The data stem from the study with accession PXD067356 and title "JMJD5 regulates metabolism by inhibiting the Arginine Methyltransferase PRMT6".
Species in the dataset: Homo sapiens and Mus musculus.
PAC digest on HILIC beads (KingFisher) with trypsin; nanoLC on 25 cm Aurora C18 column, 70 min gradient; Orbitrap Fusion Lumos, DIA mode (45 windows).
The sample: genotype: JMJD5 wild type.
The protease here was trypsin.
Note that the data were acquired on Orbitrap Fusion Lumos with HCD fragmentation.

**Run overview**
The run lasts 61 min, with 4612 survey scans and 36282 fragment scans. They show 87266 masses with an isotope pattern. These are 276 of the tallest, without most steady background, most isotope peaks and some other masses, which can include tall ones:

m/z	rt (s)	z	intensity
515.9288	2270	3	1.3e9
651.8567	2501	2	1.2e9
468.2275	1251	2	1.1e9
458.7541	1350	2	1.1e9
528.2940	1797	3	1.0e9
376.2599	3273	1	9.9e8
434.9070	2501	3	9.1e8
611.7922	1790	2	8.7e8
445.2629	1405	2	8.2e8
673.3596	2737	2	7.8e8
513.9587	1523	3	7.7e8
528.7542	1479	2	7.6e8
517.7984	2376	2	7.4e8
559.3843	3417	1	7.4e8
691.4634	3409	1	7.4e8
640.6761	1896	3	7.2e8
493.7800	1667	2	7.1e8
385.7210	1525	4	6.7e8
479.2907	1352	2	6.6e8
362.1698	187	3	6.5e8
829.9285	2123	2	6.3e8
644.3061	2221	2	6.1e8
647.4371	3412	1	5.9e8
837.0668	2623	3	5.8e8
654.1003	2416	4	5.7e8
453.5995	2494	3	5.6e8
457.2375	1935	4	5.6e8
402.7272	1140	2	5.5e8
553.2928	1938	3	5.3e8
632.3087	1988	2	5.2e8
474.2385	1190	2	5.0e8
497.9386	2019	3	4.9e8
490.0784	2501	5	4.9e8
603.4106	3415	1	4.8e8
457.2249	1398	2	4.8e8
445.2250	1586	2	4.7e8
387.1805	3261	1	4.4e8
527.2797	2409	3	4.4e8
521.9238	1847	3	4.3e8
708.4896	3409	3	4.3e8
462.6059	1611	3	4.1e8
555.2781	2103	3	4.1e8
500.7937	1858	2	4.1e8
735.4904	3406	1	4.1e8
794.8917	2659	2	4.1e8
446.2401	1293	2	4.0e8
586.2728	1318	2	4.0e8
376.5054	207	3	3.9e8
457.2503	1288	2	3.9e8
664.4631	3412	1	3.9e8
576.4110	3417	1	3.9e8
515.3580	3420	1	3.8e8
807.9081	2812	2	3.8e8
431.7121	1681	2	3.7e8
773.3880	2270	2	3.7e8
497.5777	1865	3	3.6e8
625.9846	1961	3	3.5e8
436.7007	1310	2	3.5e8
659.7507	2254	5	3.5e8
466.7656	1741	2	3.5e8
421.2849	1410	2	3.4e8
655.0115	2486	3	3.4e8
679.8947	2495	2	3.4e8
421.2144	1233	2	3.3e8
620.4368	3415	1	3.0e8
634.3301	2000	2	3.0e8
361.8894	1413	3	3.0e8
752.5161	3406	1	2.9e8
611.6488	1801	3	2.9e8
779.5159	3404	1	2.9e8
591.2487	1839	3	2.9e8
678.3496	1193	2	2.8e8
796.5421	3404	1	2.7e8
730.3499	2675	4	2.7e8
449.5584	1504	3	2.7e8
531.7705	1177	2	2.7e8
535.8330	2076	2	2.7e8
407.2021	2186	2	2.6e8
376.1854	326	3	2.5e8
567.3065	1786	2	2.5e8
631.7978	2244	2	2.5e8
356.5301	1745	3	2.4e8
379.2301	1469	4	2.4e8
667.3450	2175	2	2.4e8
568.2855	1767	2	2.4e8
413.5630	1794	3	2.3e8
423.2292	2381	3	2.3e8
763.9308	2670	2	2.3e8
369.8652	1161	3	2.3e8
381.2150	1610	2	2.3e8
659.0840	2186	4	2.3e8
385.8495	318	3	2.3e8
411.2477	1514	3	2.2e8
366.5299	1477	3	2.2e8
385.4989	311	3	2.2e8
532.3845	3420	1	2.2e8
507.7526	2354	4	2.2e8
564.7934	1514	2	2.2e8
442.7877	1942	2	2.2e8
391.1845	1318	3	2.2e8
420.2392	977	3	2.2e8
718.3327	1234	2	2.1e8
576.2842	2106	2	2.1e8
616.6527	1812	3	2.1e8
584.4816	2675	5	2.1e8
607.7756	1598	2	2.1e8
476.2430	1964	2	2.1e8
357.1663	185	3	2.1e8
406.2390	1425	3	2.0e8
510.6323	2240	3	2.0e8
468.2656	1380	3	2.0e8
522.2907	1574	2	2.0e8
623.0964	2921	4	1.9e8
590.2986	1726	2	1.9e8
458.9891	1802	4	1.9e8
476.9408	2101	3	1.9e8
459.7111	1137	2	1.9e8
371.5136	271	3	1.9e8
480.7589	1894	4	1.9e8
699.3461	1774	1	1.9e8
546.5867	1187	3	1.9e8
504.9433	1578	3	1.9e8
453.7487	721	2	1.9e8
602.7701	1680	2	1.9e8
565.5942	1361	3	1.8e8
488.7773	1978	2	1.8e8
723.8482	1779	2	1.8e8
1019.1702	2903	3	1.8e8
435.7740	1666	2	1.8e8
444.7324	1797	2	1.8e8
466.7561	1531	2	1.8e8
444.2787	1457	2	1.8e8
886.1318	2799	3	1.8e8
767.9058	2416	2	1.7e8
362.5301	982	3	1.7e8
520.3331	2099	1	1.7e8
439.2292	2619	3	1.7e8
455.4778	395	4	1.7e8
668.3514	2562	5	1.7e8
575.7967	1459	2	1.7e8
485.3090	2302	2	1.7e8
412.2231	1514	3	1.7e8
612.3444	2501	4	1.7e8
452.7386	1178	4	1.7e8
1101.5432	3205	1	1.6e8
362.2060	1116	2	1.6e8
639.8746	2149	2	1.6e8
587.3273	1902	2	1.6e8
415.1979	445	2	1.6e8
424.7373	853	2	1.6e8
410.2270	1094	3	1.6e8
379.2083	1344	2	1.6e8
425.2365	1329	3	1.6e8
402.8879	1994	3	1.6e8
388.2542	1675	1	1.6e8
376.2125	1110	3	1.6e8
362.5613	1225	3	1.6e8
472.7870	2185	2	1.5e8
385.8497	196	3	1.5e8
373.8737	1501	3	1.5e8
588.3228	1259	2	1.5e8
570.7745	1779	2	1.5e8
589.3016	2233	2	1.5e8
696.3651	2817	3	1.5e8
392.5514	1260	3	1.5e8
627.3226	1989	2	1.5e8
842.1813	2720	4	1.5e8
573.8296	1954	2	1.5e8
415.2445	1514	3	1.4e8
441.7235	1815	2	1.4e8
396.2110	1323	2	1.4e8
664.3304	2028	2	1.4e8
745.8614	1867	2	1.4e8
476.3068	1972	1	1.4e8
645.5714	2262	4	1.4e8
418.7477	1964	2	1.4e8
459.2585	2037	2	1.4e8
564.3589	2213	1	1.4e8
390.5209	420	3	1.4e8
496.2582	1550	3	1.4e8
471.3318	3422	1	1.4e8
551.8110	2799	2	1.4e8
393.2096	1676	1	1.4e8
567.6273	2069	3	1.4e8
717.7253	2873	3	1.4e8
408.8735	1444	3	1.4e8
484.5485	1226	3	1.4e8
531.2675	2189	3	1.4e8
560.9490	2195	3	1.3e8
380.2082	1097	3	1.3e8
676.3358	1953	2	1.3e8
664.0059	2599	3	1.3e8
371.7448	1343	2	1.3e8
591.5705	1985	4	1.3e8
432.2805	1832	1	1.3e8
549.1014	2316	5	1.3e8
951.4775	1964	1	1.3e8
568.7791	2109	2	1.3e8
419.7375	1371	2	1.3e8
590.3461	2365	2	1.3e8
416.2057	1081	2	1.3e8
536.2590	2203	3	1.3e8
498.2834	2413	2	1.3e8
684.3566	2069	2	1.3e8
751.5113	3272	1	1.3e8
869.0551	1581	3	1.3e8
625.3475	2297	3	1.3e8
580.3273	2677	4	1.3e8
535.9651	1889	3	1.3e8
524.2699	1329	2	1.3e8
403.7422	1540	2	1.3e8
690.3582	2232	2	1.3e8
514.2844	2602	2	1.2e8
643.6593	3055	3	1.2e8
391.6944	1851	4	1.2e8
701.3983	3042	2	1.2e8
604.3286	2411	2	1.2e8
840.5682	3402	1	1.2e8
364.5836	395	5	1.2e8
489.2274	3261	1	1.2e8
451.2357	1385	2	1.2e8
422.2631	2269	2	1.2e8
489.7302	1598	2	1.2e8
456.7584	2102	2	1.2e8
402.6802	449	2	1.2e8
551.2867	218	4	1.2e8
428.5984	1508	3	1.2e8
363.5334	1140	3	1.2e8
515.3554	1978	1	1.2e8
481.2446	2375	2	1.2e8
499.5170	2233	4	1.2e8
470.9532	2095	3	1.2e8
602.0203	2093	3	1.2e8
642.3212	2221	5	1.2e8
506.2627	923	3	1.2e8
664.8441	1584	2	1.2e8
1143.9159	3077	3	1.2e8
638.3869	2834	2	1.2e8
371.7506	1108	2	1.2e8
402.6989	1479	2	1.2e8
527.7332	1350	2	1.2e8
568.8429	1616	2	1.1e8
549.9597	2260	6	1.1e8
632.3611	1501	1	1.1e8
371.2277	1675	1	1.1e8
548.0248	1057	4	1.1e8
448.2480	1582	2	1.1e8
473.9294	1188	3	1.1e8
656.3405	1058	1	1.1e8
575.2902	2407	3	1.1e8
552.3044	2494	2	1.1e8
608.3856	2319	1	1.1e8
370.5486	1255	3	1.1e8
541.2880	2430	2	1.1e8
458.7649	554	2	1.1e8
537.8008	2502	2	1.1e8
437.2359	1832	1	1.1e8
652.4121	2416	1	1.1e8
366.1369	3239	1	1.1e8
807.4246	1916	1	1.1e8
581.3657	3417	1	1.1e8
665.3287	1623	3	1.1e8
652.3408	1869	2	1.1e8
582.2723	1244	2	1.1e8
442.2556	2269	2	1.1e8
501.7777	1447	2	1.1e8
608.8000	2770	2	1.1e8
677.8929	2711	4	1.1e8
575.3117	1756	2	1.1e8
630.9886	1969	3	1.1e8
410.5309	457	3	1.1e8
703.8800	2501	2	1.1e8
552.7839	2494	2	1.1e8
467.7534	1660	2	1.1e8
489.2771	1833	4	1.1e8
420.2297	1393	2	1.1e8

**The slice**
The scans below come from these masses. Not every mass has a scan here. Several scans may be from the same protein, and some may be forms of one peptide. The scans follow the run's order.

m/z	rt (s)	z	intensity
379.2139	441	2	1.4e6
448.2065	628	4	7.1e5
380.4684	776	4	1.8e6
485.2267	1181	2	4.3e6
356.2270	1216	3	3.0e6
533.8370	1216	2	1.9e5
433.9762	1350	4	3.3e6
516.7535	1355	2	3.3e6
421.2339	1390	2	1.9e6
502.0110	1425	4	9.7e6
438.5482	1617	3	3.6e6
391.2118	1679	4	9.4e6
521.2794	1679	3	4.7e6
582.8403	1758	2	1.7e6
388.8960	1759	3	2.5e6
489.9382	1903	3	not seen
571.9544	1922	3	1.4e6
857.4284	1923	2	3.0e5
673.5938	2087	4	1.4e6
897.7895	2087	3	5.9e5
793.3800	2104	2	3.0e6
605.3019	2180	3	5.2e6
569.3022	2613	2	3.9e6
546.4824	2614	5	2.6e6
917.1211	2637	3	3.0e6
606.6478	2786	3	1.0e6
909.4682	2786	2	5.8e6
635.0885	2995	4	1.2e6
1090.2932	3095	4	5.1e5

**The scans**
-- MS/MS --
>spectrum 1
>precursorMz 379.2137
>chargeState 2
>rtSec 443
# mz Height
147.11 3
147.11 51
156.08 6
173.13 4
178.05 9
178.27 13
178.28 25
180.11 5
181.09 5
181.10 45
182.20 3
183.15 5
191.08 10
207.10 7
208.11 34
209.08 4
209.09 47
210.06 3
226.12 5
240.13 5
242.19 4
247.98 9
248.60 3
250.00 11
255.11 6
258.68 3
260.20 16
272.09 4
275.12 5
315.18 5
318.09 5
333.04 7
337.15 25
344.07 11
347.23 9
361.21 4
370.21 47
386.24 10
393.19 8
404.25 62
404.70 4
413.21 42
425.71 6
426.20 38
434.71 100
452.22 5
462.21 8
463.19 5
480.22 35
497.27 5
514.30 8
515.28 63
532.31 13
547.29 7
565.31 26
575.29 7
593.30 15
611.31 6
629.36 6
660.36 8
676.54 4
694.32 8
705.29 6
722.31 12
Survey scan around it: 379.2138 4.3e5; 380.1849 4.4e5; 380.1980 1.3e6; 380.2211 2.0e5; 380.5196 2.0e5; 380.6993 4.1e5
Best match: QPQGSLK (95%)
Ion assignments: 515.28 y5-NH3, 404.25 y4, 147.11 y1, 209.09 b2-NH3, 370.21 parent-H2O++, 480.22 b5-H2O, 208.11 b2-H2O, 337.15 b3-NH3, 260.20 y2, 593.30 b6-H2O, 532.31 y5, 386.24 y4-H2O, 347.23 y3, 514.30 y5-H2O, 393.19 b4-H2O, 629.36 y6, 611.31 b6, 226.12 b2, 315.18 y6++, 242.19 y2-H2O

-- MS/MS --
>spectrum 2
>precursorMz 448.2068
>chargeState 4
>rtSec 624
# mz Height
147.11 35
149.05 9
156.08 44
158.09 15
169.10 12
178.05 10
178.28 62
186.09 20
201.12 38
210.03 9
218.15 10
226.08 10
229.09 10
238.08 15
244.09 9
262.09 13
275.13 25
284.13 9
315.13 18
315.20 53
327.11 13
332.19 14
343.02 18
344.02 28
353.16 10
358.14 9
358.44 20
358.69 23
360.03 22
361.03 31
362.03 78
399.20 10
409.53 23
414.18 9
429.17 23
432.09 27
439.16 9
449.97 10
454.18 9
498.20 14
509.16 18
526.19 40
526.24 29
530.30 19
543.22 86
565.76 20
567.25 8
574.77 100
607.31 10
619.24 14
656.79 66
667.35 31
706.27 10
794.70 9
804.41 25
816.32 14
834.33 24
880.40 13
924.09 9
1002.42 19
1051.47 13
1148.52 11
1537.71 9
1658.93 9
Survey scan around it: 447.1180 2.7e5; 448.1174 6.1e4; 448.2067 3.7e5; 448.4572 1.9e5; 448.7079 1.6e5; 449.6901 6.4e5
Best match: NAENNVPSC[+57.0215]HHSQPAK (99%)
Ion assignments: 574.77 y10++, 543.22 b5, 315.20 y3, 526.19 b5-NH3, 201.12 y2-NH3, 147.11 y1, 667.35 y6, 526.24 y9++, 804.41 y7, 275.13 HH internal, 429.17 b4, 565.76 y10-H2O++, 186.09 b2, 530.30 y5, 315.13 b3, 158.09 a2, 619.24 PSC[+57.0215]HH internal, 1051.47 y9, 169.10 PA internal, 1148.52 y10, 706.27 PSC[+57.0215]HHS internal, 229.09 NN internal, 218.15 y2, 226.08 EN-H2O internal, 353.16 HSQ internal, 358.14 ENN internal, 244.09 EN internal

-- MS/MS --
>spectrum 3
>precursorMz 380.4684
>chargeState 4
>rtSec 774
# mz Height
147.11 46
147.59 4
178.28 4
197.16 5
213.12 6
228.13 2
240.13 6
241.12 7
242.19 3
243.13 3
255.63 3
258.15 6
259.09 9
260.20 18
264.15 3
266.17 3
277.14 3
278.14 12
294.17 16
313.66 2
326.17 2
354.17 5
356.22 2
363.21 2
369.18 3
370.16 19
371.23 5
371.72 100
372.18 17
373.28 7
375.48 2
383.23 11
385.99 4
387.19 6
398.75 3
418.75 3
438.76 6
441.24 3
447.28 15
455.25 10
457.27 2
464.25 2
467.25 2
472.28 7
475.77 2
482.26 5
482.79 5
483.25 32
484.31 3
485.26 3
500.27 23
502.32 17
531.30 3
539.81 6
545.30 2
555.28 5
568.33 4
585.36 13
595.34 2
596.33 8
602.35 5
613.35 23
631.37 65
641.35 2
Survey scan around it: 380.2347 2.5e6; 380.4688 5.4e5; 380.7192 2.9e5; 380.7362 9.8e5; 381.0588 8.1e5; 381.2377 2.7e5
Best match: KEEAPPAKVPEVPK (98%)
Ion assignments: 631.37 y12++, 147.11 y1, 370.16 b3-NH3, 278.14 b5++, 455.25 y4-NH3, 241.12 b2-NH3, 472.28 y4, 387.19 b3, 240.13 b2-H2O, 258.15 b2, 482.79 y9++, 555.28 b5, 266.17 y7+++, 369.18 b3-H2O, 398.75 y7++, 464.25 y13+++, 475.77 b9++, 467.25 b9-NH3++, 228.13 y4-NH3++, 326.17 VPE internal

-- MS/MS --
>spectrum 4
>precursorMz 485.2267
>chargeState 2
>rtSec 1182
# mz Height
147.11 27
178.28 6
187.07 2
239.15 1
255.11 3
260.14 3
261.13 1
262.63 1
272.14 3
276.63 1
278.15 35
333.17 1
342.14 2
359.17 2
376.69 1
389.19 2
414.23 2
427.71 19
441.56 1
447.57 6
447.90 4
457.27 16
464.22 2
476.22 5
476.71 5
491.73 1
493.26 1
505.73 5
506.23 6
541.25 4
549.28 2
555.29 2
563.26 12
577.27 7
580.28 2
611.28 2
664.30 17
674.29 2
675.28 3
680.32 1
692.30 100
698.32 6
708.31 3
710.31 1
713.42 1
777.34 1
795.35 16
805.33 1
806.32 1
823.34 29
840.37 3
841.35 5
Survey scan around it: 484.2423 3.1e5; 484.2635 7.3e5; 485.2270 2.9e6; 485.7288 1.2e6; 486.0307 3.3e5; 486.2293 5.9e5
Best match: DRSFGEMK (99%)
Ion assignments: 692.30 b6, 278.15 y2, 823.34 b7, 147.11 y1, 427.71 y7++, 664.30 a6, 795.35 a7, 563.26 b5, 698.32 y6, 506.23 b4, 476.22 parent-H2O++, 476.71 parent-NH3++, 260.14 y2-H2O, 272.14 b2, 255.11 b2-NH3, 675.28 b6-NH3, 611.28 y5, 464.22 y4, 389.19 y3-H2O, 674.29 b6-H2O, 187.07 GE internal, 342.14 b3-NH3, 359.17 b3, 261.13 y2-NH3, 806.32 b7-NH3, 805.33 b7-H2O

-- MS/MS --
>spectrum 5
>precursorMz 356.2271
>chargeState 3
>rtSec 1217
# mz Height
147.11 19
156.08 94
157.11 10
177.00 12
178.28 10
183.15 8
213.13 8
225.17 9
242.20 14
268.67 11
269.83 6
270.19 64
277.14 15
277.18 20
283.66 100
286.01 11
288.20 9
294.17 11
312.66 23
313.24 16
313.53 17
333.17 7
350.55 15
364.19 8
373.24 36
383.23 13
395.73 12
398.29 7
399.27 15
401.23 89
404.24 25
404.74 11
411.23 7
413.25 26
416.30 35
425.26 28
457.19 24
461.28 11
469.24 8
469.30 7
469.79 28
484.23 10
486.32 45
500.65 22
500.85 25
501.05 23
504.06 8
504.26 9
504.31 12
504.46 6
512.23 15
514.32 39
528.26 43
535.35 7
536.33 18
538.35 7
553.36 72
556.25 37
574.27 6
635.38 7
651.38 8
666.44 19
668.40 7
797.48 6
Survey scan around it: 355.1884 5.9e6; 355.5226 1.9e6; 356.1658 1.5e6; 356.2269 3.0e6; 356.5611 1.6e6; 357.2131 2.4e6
Best match: RLMLHRIK (99%)
Ion assignments: 401.23 b3, 553.36 y4, 270.19 b2, 486.32 a4, 514.32 b4, 373.24 a3, 416.30 y3, 404.24 b6++, 277.18 y4++, 666.44 y5, 147.11 y1, 536.33 y4-NH3, 399.27 y3-NH3, 350.55 parent-NH3+++, 242.20 a2, 395.73 b6-NH3++, 268.67 y4-NH3++, 651.38 b5, 535.35 y4-H2O, 398.29 y3-H2O, 797.48 y6

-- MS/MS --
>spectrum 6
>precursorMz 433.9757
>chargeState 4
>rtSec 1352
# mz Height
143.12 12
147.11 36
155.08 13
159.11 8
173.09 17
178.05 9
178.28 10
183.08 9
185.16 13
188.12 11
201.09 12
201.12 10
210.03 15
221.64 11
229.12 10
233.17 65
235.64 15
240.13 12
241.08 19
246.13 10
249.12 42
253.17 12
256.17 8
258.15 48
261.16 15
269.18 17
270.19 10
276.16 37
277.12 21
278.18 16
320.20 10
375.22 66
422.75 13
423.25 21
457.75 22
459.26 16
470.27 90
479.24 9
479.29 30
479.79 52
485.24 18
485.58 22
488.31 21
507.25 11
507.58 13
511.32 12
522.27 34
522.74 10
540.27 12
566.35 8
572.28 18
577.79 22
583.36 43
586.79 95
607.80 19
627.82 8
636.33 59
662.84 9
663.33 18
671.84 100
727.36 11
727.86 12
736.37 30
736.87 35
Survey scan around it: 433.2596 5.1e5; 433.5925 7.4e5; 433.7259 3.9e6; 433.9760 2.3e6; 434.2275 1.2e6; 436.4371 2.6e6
Best match: LFEAVEEGRSSRHSK with an M+1 precursor (99%)
Ion assignments: 671.84 y12++, 586.79 y10++, 233.17 a2, 636.33 y11++, 147.11 y1, 736.87 y13++ isotope, 522.27 y9++, 736.37 y13++, 577.79 y10-H2O++, 457.75 y8++, 663.33 y12-NH3++, 261.16 b2, 727.86 y13-NH3++, 540.27 y14+++, 727.36 y13-H2O++, 662.84 y12-H2O++, 627.82 y11-NH3++

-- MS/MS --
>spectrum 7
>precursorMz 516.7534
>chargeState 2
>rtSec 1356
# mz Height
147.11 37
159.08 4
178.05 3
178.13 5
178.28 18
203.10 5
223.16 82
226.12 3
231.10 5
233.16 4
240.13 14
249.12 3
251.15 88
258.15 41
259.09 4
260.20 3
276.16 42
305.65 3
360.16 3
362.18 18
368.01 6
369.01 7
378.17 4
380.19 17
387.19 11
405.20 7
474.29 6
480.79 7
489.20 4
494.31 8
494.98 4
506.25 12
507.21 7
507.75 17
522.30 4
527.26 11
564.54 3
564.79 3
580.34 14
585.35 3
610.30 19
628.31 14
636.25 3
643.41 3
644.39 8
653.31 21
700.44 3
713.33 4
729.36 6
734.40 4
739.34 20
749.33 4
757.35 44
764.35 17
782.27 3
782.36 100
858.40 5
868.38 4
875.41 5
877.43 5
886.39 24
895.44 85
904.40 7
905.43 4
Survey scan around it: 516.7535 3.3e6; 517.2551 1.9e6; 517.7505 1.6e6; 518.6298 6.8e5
Best match: HLEFTEEK (99%)
Ion assignments: 782.36 y6, 251.15 b2, 895.44 y7, 223.16 a2, 757.35 b6, 276.16 y2, 258.15 y2-H2O, 147.11 y1, 886.39 b7, 653.31 y5, 739.34 b6-H2O, 610.30 b5-H2O, 362.18 b3-H2O, 764.35 y6-H2O, 507.75 parent-H2O++, 380.19 b3, 628.31 b5, 506.25 y4, 527.26 b4, 387.19 y3-H2O, 405.20 y3, 507.21 EFTE internal, 729.36 a6, 203.10 TE-CO internal, 231.10 TE internal, 858.40 a7, 877.43 y7-H2O, 868.38 b7-H2O, 378.17 EFT internal, 259.09 EE internal, 360.16 EFT-H2O internal, 305.65 b5-H2O++, 249.12 FT internal

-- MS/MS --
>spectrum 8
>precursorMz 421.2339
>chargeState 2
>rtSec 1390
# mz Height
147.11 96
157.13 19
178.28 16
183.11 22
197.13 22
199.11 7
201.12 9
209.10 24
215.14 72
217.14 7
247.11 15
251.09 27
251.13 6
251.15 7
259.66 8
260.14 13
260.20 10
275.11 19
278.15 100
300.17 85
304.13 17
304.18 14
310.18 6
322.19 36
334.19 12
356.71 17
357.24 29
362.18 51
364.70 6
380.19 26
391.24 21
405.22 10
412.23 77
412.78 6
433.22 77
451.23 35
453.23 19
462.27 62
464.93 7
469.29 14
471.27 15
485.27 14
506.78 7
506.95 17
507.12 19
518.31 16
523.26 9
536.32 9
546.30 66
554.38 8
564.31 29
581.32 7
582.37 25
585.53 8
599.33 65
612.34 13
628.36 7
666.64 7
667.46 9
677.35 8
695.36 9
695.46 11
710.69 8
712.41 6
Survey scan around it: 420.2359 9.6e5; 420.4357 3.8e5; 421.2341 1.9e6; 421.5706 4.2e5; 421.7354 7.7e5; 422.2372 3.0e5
Best match: ELHALMK (99%)
Ion assignments: 278.15 y2, 147.11 y1, 300.17 y5++, 412.23 parent-H2O++, 433.22 b4-H2O, 215.14 a2, 546.30 b5-H2O, 599.33 y5, 462.27 y4, 362.18 b3-H2O, 322.19 LHA internal, 451.23 b4, 564.31 b5, 380.19 b3, 209.10 HA internal, 391.24 y3, 453.23 HALM internal, 356.71 y6++, 260.14 y2-H2O, 536.32 a5, 695.36 b6, 677.35 b6-H2O, 251.15 LH internal, 712.41 y6

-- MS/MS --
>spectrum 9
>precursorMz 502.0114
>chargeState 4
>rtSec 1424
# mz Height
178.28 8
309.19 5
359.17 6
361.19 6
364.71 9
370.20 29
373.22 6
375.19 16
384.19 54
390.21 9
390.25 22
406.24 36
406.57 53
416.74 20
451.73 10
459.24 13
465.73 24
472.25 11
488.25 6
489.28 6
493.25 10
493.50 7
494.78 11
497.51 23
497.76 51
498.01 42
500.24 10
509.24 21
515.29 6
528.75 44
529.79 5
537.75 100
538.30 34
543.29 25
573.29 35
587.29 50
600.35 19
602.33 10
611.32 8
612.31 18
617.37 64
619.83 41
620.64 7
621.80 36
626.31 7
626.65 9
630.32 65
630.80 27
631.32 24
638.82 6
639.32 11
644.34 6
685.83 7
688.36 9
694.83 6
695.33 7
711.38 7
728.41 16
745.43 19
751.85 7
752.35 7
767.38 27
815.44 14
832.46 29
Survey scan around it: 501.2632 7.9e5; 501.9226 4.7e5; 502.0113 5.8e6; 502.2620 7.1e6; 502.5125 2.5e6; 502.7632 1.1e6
Best match: RDSLASHYSGVSQNIRSK (99%)
Ion assignments: 537.75 b10++, 630.32 b6, 617.37 y5, 384.19 b7++, 497.76 parent-NH3++++, 587.29 b11++, 528.75 b10-H2O++, 498.01 parent-NH3++++ isotope, 619.83 y11++, 621.80 b12-H2O++, 538.30 y10++, 832.46 y7, 630.80 b12++, 767.38 b7, 543.29 b5, 465.73 b8++, 497.51 parent-H2O++++, 390.25 y3, 509.24 b9++, 416.74 y7++, 745.43 y6, 600.35 y5-NH3, 612.31 b6-H2O, 728.41 y6-NH3, 375.19 b7-H2O++, 815.44 y7-NH3, 459.24 y12+++, 472.25 b4, 494.78 y9++, 602.33 a6, 500.24 b9-H2O++, 364.71 y6-NH3++, 688.36 y12++, 611.32 y11-NH3++, 685.83 b13-H2O++, 695.33 b13++ isotope, 752.35 b14++ isotope, 751.85 b14++, 694.83 b13++, 373.22 y6++, 515.29 a5, 359.17 b3, 488.25 y13+++, 309.19 y5++, 529.79 y10-NH3++

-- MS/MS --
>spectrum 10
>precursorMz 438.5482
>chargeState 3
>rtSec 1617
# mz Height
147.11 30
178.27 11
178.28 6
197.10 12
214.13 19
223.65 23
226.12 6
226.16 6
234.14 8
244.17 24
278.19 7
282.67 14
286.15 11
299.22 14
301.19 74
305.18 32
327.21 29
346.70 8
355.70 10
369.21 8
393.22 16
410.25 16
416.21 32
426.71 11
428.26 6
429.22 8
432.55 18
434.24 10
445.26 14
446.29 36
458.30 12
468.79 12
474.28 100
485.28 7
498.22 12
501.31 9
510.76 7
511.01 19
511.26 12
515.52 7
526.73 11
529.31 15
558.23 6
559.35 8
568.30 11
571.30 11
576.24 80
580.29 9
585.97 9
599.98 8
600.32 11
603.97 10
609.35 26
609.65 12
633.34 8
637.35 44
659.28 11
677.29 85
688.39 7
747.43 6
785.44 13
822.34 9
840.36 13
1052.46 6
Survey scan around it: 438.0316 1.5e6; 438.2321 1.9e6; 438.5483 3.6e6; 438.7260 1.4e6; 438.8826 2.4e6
Best match: GRLFYTC[+57.0215]DGPK (99%)
Ion assignments: 474.28 b4, 677.29 y6, 576.24 y5, 301.19 y3, 637.35 b5, 446.29 a4, 416.21 y4, 147.11 y1, 327.21 b3, 609.35 a5, 244.17 y2, 214.13 b2, 432.55 parent-H2O+++, 299.22 a3, 840.36 y7, 498.22 b8-H2O++, 197.10 b2-NH3, 659.28 y6-H2O, 526.73 b9-H2O++, 822.34 y7-H2O, 558.23 y5-H2O, 1052.46 b9-H2O, 226.16 y2-H2O

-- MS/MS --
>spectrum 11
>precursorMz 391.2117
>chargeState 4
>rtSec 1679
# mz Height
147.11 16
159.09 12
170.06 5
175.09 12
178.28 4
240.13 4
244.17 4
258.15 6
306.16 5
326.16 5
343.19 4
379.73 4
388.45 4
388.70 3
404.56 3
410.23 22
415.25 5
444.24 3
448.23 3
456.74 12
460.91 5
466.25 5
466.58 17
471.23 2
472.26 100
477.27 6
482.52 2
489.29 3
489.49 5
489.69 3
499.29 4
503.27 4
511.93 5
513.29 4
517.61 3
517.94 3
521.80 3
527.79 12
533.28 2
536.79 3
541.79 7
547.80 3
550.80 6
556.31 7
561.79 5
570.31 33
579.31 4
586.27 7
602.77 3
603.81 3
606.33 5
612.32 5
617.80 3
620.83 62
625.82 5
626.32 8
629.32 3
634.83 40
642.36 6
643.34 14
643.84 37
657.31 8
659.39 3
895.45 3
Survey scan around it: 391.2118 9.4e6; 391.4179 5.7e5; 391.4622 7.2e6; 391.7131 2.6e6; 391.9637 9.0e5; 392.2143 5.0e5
Best match: FWRENAVRLNEK (99%)
Ion assignments: 472.26 y11+++, 643.84 b10++, 410.23 y10+++, 147.11 y1, 527.79 y9-H2O++, 159.09 immonium W, 586.27 WREN internal, 642.36 y5-NH3, 258.15 y2-H2O, 606.33 y10-NH3++, 306.16 a2, 415.25 y7++, 379.73 y6++, 343.19 WR internal, 536.79 y9++, 659.39 y5, 471.23 RENA internal

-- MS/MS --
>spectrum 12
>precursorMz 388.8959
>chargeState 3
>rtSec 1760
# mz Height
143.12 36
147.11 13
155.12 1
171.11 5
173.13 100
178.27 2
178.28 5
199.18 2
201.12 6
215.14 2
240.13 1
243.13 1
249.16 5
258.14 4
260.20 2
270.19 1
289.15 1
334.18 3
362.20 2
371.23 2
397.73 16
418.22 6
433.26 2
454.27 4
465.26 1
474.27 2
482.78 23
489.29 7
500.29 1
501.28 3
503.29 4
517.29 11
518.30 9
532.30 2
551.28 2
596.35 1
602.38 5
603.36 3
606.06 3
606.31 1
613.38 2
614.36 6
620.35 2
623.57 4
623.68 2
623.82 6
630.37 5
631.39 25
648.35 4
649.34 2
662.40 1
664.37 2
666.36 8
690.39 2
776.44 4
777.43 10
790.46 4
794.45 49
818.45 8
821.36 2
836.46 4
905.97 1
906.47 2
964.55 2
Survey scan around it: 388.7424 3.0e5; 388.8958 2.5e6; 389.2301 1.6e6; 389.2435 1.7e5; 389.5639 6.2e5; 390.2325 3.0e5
Best match: SIGLYLRSQK (99%)
Ion assignments: 173.13 a2, 794.45 y6, 143.12 IG-CO internal, 631.39 y5, 482.78 y8++, 397.73 y6++, 147.11 y1, 777.43 y6-NH3, 518.30 y4, 614.36 y5-NH3, 201.12 b2, 171.11 IG internal, 454.27 y7++, 776.44 y6-H2O, 258.14 b3, 334.18 GLY internal, 501.28 y4-NH3, 613.38 y5-H2O, 964.55 y8, 371.23 b4, 362.20 y3, 433.26 YLR internal, 474.27 y8-NH3++, 240.13 b3-H2O, 270.19 LR internal, 500.29 y4-H2O

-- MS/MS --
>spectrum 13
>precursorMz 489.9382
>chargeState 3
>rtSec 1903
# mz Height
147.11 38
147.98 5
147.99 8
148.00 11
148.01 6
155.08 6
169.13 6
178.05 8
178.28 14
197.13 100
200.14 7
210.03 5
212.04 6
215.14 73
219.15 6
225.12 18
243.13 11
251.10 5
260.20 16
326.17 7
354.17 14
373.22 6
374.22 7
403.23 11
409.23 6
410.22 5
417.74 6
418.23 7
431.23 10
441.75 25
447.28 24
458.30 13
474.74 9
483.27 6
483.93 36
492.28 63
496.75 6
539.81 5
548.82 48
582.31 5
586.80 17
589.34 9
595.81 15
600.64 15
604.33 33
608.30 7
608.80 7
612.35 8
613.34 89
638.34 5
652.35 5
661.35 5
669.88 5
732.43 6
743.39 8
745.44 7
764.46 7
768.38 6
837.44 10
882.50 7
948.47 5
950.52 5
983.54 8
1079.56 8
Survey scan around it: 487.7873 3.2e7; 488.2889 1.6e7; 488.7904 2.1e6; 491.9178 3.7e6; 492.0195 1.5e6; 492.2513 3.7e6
Best match: EIELTHRMPTLK (99%)
Ion assignments: 613.34 y10++, 215.14 a2, 492.28 y8++, 548.82 y9++, 147.11 y1, 483.93 parent-H2O+++, 604.33 y10-H2O++, 441.75 y7++, 225.12 b2-H2O, 260.20 y2, 595.81 b10-H2O++, 354.17 b3-H2O, 458.30 y4, 243.13 b2, 431.23 b7-H2O++, 589.34 y5, 983.54 y8, 745.44 y6, 882.50 y7, 483.27 y8-H2O++, 373.22 y6++, 496.75 b8-H2O++, 409.23 y10+++, 669.88 y11++, 539.81 y9-H2O++, 652.35 b11-H2O++, 661.35 b11++

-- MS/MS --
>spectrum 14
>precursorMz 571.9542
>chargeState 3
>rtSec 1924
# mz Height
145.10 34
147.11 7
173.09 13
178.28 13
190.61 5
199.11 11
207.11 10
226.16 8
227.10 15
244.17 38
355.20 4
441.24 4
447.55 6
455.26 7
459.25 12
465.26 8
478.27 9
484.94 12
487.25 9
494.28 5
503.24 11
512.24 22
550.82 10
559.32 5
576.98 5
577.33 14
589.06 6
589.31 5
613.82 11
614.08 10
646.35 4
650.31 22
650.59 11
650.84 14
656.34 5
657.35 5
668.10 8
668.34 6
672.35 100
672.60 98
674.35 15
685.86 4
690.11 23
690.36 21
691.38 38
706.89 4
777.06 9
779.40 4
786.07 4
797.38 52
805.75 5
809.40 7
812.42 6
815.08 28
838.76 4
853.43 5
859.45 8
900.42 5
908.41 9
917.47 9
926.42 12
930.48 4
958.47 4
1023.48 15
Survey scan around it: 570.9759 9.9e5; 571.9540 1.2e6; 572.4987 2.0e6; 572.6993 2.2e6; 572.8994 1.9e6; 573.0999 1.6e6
Best match: KFTTVNPEFYNEPK (99%)
Ion assignments: 797.38 y6, 691.38 b6, 244.17 y2, 650.31 y5, 512.24 y8++, 674.35 b6-NH3, 1023.48 y8, 577.33 b5, 926.42 y7, 503.24 y8-H2O++, 917.47 b8, 487.25 y4, 478.27 b4, 908.41 y7-H2O, 226.16 y2-H2O, 147.11 y1, 559.32 b5-H2O, 355.20 y3-H2O

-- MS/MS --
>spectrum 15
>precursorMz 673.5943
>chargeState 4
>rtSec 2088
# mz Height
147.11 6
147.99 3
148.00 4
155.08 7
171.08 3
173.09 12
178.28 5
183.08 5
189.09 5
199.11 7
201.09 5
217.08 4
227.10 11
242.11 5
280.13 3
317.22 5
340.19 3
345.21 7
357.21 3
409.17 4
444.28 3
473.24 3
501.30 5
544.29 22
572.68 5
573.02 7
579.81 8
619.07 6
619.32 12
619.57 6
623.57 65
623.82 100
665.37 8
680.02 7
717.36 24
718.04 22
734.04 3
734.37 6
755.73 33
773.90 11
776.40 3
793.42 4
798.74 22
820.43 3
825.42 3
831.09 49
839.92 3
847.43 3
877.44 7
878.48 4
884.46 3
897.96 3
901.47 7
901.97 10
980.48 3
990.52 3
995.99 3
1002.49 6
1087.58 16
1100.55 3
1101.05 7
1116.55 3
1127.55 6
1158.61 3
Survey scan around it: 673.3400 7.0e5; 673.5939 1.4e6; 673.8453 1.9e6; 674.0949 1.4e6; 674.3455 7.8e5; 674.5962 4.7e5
Best match: EAPELNSRTFISSGRSLGC[+57.0215]QPSGLK (99%)
Ion assignments: 623.82 y23++++ isotope, 623.57 y23++++, 831.09 y23+++, 755.73 y21+++, 717.36 y14++, 798.74 y22+++, 718.04 y20+++, 173.09 a2, 773.90 y15++, 680.02 y19+++, 147.11 y1, 1127.55 b10-H2O, 183.08 b2-H2O, 201.09 b2, 317.22 y3, 242.11 PSG internal, 501.30 y5, 409.17 b4-H2O, 980.48 b9-H2O, 280.13 b3-H2O, 897.96 y17++, 847.43 y16++, 340.19 PEL internal

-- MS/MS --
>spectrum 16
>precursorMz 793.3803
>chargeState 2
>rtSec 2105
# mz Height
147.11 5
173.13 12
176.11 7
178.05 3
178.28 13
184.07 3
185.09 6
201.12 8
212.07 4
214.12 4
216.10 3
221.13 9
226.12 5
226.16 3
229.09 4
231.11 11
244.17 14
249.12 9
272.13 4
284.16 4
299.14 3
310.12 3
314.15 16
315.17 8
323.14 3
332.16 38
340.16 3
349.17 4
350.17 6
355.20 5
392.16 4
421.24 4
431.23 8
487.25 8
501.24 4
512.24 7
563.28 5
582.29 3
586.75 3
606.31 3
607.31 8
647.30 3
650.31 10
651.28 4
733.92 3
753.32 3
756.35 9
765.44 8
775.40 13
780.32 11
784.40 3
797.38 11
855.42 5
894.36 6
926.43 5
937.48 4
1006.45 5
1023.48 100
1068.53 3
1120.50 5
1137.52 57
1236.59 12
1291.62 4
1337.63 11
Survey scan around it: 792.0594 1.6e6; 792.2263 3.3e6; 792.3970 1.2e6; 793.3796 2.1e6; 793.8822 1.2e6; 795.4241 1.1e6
Relative to scan 14, this peptide measures about 128.09 Da lighter. The peaks in common include that scan's y1, y2, y4, y5, y6, y7, y8 and y8++. Shifted by that mass: that scan's b4 to 350.17 (b3 here), b6 to 563.28 (b5 here).
Best match: FTTVNPEFYNEPK (99%)
Ion assignments: 1023.48 y8, 1137.52 y9, 332.16 b3-H2O, 244.17 y2, 173.13 TV-CO internal, 1236.59 y10, 1337.63 y11, 231.11 b2-H2O, 780.32 PEFYNE internal, 797.38 y6, 650.31 y5, 249.12 b2, 221.13 a2, 201.12 TV internal, 487.25 y4, 431.23 b4-H2O, 315.17 TVN internal, 512.24 y8++, 350.17 b3, 926.43 y7, 1006.45 y8-NH3, 1120.50 y9-NH3, 147.11 y1, 355.20 y3-H2O, 563.28 b5, 651.28 PEFYN internal, 214.12 VN internal, 226.16 y2-H2O

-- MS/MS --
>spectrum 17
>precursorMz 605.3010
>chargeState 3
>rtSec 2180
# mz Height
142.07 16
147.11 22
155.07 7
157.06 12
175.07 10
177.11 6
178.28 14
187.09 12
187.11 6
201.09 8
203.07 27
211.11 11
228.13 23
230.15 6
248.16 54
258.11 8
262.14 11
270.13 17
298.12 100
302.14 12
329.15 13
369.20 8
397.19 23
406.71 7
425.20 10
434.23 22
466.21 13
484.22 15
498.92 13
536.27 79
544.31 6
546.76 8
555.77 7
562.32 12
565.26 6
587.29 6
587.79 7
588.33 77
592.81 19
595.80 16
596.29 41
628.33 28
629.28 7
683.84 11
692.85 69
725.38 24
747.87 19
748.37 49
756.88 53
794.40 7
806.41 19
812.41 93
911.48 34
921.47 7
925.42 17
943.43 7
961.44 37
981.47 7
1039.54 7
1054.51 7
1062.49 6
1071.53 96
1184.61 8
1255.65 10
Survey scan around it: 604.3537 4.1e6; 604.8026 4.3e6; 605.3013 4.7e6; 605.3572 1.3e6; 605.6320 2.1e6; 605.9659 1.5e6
Best match: SDVQEAIPYRVMYDK (99%)
Ion assignments: 1071.53 y8, 536.27 y8++, 692.85 y11++, 756.88 y12++, 748.37 y12-NH3++, 628.33 y10++, 203.07 b2, 147.11 y1, 747.87 y12-H2O++, 806.41 y13++, 592.81 y9++, 329.15 QEA internal, 302.14 b3, 262.14 y2, 683.84 y11-H2O++, 175.07 a2, 425.20 y3, 1255.65 y10, 1184.61 y9, 1054.51 y8-NH3

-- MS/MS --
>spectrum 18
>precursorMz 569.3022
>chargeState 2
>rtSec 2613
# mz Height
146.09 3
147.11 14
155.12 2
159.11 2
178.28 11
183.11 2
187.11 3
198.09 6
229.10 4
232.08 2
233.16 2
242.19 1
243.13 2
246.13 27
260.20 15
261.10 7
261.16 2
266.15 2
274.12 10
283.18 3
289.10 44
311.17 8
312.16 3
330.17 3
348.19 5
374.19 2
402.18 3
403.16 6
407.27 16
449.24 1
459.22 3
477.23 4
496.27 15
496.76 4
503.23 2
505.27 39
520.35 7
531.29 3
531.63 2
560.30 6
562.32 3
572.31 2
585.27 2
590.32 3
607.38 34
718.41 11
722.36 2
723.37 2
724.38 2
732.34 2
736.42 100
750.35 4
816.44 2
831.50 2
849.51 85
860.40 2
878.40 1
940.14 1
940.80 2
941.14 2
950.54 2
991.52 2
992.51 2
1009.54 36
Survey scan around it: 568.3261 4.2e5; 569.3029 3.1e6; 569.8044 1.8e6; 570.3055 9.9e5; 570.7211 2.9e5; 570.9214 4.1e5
Best match: GAC[+57.0215]LESLFLK (99%)
Ion assignments: 736.42 y6, 849.51 y7, 289.10 b3, 505.27 y8++, 1009.54 y8, 607.38 y5, 246.13 C[+57.0215]L-CO internal, 407.27 y3, 260.20 y2, 496.27 y8-H2O++, 147.11 y1, 718.41 y6-H2O, 274.12 C[+57.0215]L internal, 520.35 y4, 261.10 a3, 403.16 C[+57.0215]LE internal, 560.30 parent-H2O++, 348.19 SLF internal, 496.76 y8-NH3++, 477.23 ESLF internal, 402.18 b4, 330.17 LES internal, 312.16 LES-H2O internal, 232.08 AC[+57.0215] internal, 860.40 b8-H2O, 992.51 y8-NH3, 243.13 LE internal, 261.16 LF internal, 374.19 a4, 233.16 LF-CO internal, 831.50 y7-H2O, 242.19 y2-H2O, 878.40 b8

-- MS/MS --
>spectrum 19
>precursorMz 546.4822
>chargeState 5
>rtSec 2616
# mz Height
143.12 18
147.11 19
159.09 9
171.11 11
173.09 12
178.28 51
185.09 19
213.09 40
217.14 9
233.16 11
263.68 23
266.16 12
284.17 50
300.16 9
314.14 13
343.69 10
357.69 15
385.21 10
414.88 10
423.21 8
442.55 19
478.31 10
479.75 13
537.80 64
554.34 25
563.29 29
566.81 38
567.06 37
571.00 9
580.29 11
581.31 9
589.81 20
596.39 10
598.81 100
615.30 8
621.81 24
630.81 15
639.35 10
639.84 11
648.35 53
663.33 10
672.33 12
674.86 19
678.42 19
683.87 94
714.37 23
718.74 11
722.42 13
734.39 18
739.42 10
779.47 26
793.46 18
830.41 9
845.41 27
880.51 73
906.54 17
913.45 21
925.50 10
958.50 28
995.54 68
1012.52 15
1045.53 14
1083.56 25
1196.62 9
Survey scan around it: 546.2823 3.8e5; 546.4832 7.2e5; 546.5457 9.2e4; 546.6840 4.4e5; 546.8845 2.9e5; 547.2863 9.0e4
Best match: VQRAVC[+57.0215]MLSNTTAVAEAWARLDHK with an M+1 precursor (99%)
Ion assignments: 598.81 y10++, 683.87 y12++, 648.35 y11++, 284.17 y2, 563.29 y9++, 958.50 b8, 845.41 b7, 554.34 b5, 621.81 b11-H2O++, 714.37 b6, 589.81 y10-H2O++, 674.86 y12-H2O++, 147.11 y1, 143.12 AV-CO internal, 734.39 y13++, 630.81 b11++, 357.69 b6++, 1045.53 b9, 479.75 b8++, 266.16 y2-H2O, 672.33 b12-H2O++, 173.09 TA internal, 580.29 b10++, 639.84 y11-H2O++ isotope, 171.11 AV internal, 639.35 y11-H2O++, 925.50 y7, 739.42 y6, 1196.62 y10, 300.16 VAE internal, 159.09 immonium W, 423.21 b7++

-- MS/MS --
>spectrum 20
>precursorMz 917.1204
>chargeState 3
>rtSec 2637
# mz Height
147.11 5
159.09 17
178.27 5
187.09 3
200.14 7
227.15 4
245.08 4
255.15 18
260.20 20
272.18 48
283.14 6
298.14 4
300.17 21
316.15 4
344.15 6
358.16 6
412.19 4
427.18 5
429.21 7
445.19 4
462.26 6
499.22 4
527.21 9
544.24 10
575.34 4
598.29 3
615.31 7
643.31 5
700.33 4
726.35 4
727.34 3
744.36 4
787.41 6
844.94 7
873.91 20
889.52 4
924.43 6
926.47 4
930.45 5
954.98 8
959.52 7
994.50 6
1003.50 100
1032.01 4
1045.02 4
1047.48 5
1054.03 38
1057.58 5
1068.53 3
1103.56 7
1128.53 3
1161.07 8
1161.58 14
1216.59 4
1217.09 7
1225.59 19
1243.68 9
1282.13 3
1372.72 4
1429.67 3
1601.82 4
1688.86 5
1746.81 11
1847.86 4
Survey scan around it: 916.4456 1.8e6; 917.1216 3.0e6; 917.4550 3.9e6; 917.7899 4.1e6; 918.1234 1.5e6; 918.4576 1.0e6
Best match: WLEDVTPGYSTQEGARPGMVLSDIK (99%)
Ion assignments: 1003.50 y19++, 272.18 a2, 1054.03 y20++, 300.17 b2, 260.20 y2, 1225.59 y23++, 159.09 immonium W, 1161.58 y22++ isotope, 544.24 b4, 1243.68 y12, 954.98 y18++, 1161.07 y22++, 1103.56 y21++, 1217.09 y23-NH3++, 959.52 y9, 429.21 b3, 615.31 a5, 844.94 y16++, 358.16 LED internal, 994.50 y19-H2O++, 344.15 EDV internal, 462.26 y4, 147.11 y1, 1688.86 y16, 643.31 b5, 575.34 y5, 1601.82 y15, 1372.72 y13, 1045.02 y20-H2O++, 298.14 DVT-H2O internal, 316.15 DVT internal, 926.47 y17++, 744.36 b6, 445.19 EDVT internal, 1216.59 y23-H2O++, 245.08 ED internal, 726.35 b6-H2O, 1282.13 y24++

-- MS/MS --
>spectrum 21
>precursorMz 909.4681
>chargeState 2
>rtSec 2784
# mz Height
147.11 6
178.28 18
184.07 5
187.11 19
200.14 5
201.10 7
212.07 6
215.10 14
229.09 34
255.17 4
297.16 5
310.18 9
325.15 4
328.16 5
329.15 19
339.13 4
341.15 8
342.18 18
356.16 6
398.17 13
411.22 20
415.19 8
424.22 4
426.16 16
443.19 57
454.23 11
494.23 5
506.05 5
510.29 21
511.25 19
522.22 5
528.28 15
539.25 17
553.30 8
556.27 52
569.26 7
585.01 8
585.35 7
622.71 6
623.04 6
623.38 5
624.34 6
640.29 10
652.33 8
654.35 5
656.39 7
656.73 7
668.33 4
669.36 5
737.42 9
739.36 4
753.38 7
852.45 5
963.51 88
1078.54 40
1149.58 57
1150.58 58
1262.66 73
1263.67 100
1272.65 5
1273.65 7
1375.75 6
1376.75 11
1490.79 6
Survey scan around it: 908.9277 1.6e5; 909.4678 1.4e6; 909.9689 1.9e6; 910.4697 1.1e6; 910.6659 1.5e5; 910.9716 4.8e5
Best match: DVNNILADPENIVTYK (99%)
Ion assignments: 1263.67 y11 isotope, 963.51 y8, 1262.66 y11, 1150.58 y10 isotope, 443.19 b4, 1149.58 y10, 556.27 b5, 1078.54 y9, 229.09 NN internal, 510.29 y4, 411.22 y3, 187.11 a2, 329.15 b3, 342.18 NNI internal, 539.25 b5-NH3, 426.16 b4-NH3, 528.28 a5, 215.10 b2, 454.23 PENI internal, 737.42 y6, 310.18 y2, 341.15 PEN internal, 553.30 PENIV internal, 415.19 a4, 652.33 b6-NH3, 201.10 NN-CO internal, 1375.75 y12, 147.11 y1, 328.16 VNN internal, 669.36 b6, 623.38 y5, 654.35 PENIVT internal

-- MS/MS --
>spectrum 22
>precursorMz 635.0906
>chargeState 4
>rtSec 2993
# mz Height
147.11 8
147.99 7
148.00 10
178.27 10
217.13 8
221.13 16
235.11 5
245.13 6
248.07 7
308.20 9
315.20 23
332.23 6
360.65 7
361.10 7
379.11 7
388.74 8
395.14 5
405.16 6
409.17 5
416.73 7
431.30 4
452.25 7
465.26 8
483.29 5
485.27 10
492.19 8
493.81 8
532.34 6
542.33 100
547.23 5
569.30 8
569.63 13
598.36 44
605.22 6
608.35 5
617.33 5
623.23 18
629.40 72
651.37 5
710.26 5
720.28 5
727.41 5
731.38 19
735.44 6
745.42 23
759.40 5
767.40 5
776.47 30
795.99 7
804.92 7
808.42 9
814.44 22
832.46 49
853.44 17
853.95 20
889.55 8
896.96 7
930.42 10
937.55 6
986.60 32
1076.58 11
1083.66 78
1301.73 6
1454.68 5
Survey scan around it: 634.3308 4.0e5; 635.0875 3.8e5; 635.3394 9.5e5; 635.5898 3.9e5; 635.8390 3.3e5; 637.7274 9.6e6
Best match: KTGPTIFSPFC[+57.0215]SMPPLFPTVGKK (99%)
Ion assignments: 542.33 y10++, 1083.66 y10, 629.40 y6, 832.46 b8, 598.36 b6, 986.60 y9, 776.47 y7, 745.42 b7, 315.20 y6++, 814.44 b8-H2O, 853.95 y15++ isotope, 731.38 y13++, 623.23 PFC[+57.0215]SM internal, 853.44 y15++, 569.63 y15+++ isotope, 1076.58 b10, 485.27 b5, 308.20 PPL internal, 493.81 y9++, 569.30 y15+++, 147.11 y1, 388.74 y7++, 492.19 SPFC[+57.0215] internal, 465.26 b9++, 217.13 PF-CO internal, 889.55 y8, 361.10 C[+57.0215]SM-H2O internal, 896.96 y16++, 804.92 y14++, 248.07 C[+57.0215]S internal, 379.11 C[+57.0215]SM internal, 416.73 b8++, 405.16 PFC[+57.0215] internal, 1301.73 y12, 332.23 y3, 532.34 y5, 245.13 PF internal, 720.28 PFC[+57.0215]SMP internal, 727.41 b7-H2O, 483.29 PTVGK internal, 395.14 FC[+57.0215]S internal, 651.37 y12++, 235.11 FS internal, 1454.68 b13, 431.30 y4

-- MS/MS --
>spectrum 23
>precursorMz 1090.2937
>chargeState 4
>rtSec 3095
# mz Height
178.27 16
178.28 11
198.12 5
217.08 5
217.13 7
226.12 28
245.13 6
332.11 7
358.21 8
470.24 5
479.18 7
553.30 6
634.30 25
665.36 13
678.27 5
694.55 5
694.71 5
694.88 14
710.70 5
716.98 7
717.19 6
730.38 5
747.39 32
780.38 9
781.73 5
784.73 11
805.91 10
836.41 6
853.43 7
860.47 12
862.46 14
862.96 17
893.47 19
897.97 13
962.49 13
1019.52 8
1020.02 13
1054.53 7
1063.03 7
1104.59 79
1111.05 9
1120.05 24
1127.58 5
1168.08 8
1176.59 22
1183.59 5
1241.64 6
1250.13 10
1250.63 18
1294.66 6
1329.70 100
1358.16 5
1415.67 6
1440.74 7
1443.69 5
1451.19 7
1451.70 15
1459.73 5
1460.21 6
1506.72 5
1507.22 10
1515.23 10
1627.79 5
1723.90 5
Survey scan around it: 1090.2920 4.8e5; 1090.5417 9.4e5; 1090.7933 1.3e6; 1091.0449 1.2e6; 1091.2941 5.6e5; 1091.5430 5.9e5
Best match: GINMNLHIPHIQNQIAENSNLFSEDAQPQPFILGSDLDK (99%)
Ion assignments: 1329.70 y12, 1104.59 y10, 747.39 y7, 226.12 QP internal, 634.30 y6, 1120.05 b20++, 1176.59 b21++, 893.47 b8, 1250.63 b22++ isotope, 862.96 b15++ isotope, 1451.70 b26++ isotope, 862.46 b15++, 962.49 b17++, 665.36 y12++, 897.97 b16++, 1020.02 b18++ isotope, 860.47 y8, 784.73 b21+++, 805.91 b14++, 1507.22 b27-NH3++ isotope, 1515.23 b27++, 1250.13 b22++, 780.38 b7, 1111.05 b20-H2O++, 1168.08 b21-NH3++, 1019.52 b18++, 358.21 PFI internal, 217.13 PF-CO internal, 479.18 FSED internal, 1451.19 b26++, 1063.03 b19++, 1440.74 y13-NH3, 332.11 SED internal, 1054.53 b19-NH3++, 1415.67 b25++, 245.13 PF internal, 198.12 QP-CO internal, 1627.79 b29++, 1723.90 b15, 470.24 PQPF internal, 217.08 SE internal, 1506.72 b27-NH3++, 1358.16 b24++, 1127.58 b10

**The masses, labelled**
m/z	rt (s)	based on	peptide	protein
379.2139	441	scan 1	QPQGSLK	ZGRF1
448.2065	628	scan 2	NAENNVPSC[+57.0215]HHSQPAK	ZGRF1
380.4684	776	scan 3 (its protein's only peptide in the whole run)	KEEAPPAKVPEVPK	TTN (rests on one peptide)
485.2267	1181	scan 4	DRSFGEMK	PRPF3
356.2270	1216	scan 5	RLMLHRIK	PRPF3
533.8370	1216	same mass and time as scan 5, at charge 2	RLMLHRIK	PRPF3
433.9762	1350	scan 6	LFEAVEEGRSSRHSK with an M+1 precursor	PRPF3
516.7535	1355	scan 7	HLEFTEEK	N4BP2
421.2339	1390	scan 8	ELHALMK	ZGRF1
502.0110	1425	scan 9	RDSLASHYSGVSQNIRSK	ZGRF1
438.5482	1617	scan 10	GRLFYTC[+57.0215]DGPK	ZGRF1
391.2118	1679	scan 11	FWRENAVRLNEK	ATP6V1H
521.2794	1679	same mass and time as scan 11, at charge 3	FWRENAVRLNEK	ATP6V1H
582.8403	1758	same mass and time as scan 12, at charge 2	SIGLYLRSQK	ZGRF1
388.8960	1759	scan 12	SIGLYLRSQK	ZGRF1
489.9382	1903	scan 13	EIELTHRMPTLK	PRPF3
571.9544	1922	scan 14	KFTTVNPEFYNEPK	ZGRF1
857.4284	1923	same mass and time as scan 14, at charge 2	KFTTVNPEFYNEPK	ZGRF1
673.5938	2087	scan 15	EAPELNSRTFISSGRSLGC[+57.0215]QPSGLK	ZGRF1
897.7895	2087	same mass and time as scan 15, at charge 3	EAPELNSRTFISSGRSLGC[+57.0215]QPSGLK	ZGRF1
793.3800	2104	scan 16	FTTVNPEFYNEPK	ZGRF1
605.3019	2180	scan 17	SDVQEAIPYRVMYDK	N4BP2
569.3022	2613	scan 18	GAC[+57.0215]LESLFLK	ZGRF1
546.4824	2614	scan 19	VQRAVC[+57.0215]MLSNTTAVAEAWARLDHK with an M+1 precursor	TUBA1C
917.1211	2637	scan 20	WLEDVTPGYSTQEGARPGMVLSDIK	ZGRF1
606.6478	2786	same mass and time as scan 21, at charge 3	DVNNILADPENIVTYK	ZGRF1
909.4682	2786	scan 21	DVNNILADPENIVTYK	ZGRF1
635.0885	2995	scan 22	KTGPTIFSPFC[+57.0215]SMPPLFPTVGKK	ZGRF1
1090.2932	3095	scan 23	GINMNLHIPHIQNQIAENSNLFSEDAQPQPFILGSDLDK	ZGRF1

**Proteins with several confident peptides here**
- Scans 1, 2, 8, 9, 10, 12, 14, 15, 16, 18, 20, 21, 22 and 23: 14 peptides of 5'-3' DNA helicase ZGRF1 (ZGRF1, Q86YA3). These scans cover residues 42-51, 89-113, 145-183, 235-252, 282-288, 684-722, 1341-1356, 1368-1378, 1387-1421, 1448-1461 and 1747-1753 of its 2104 residues.
- Scans 4, 5, 6 and 13: 4 peptides of U4/U6 small nuclear ribonucleoprotein Prp3 (PRPF3, O43395). These scans cover residues 66-80, 271-282, 596-603 and 640-647 of its 683 residues.
- Scans 7 and 17: 2 peptides of NEDD4-binding protein 2 (N4BP2, Q86UW6). These scans cover residues 629-636 and 1060-1074 of its 1770 residues.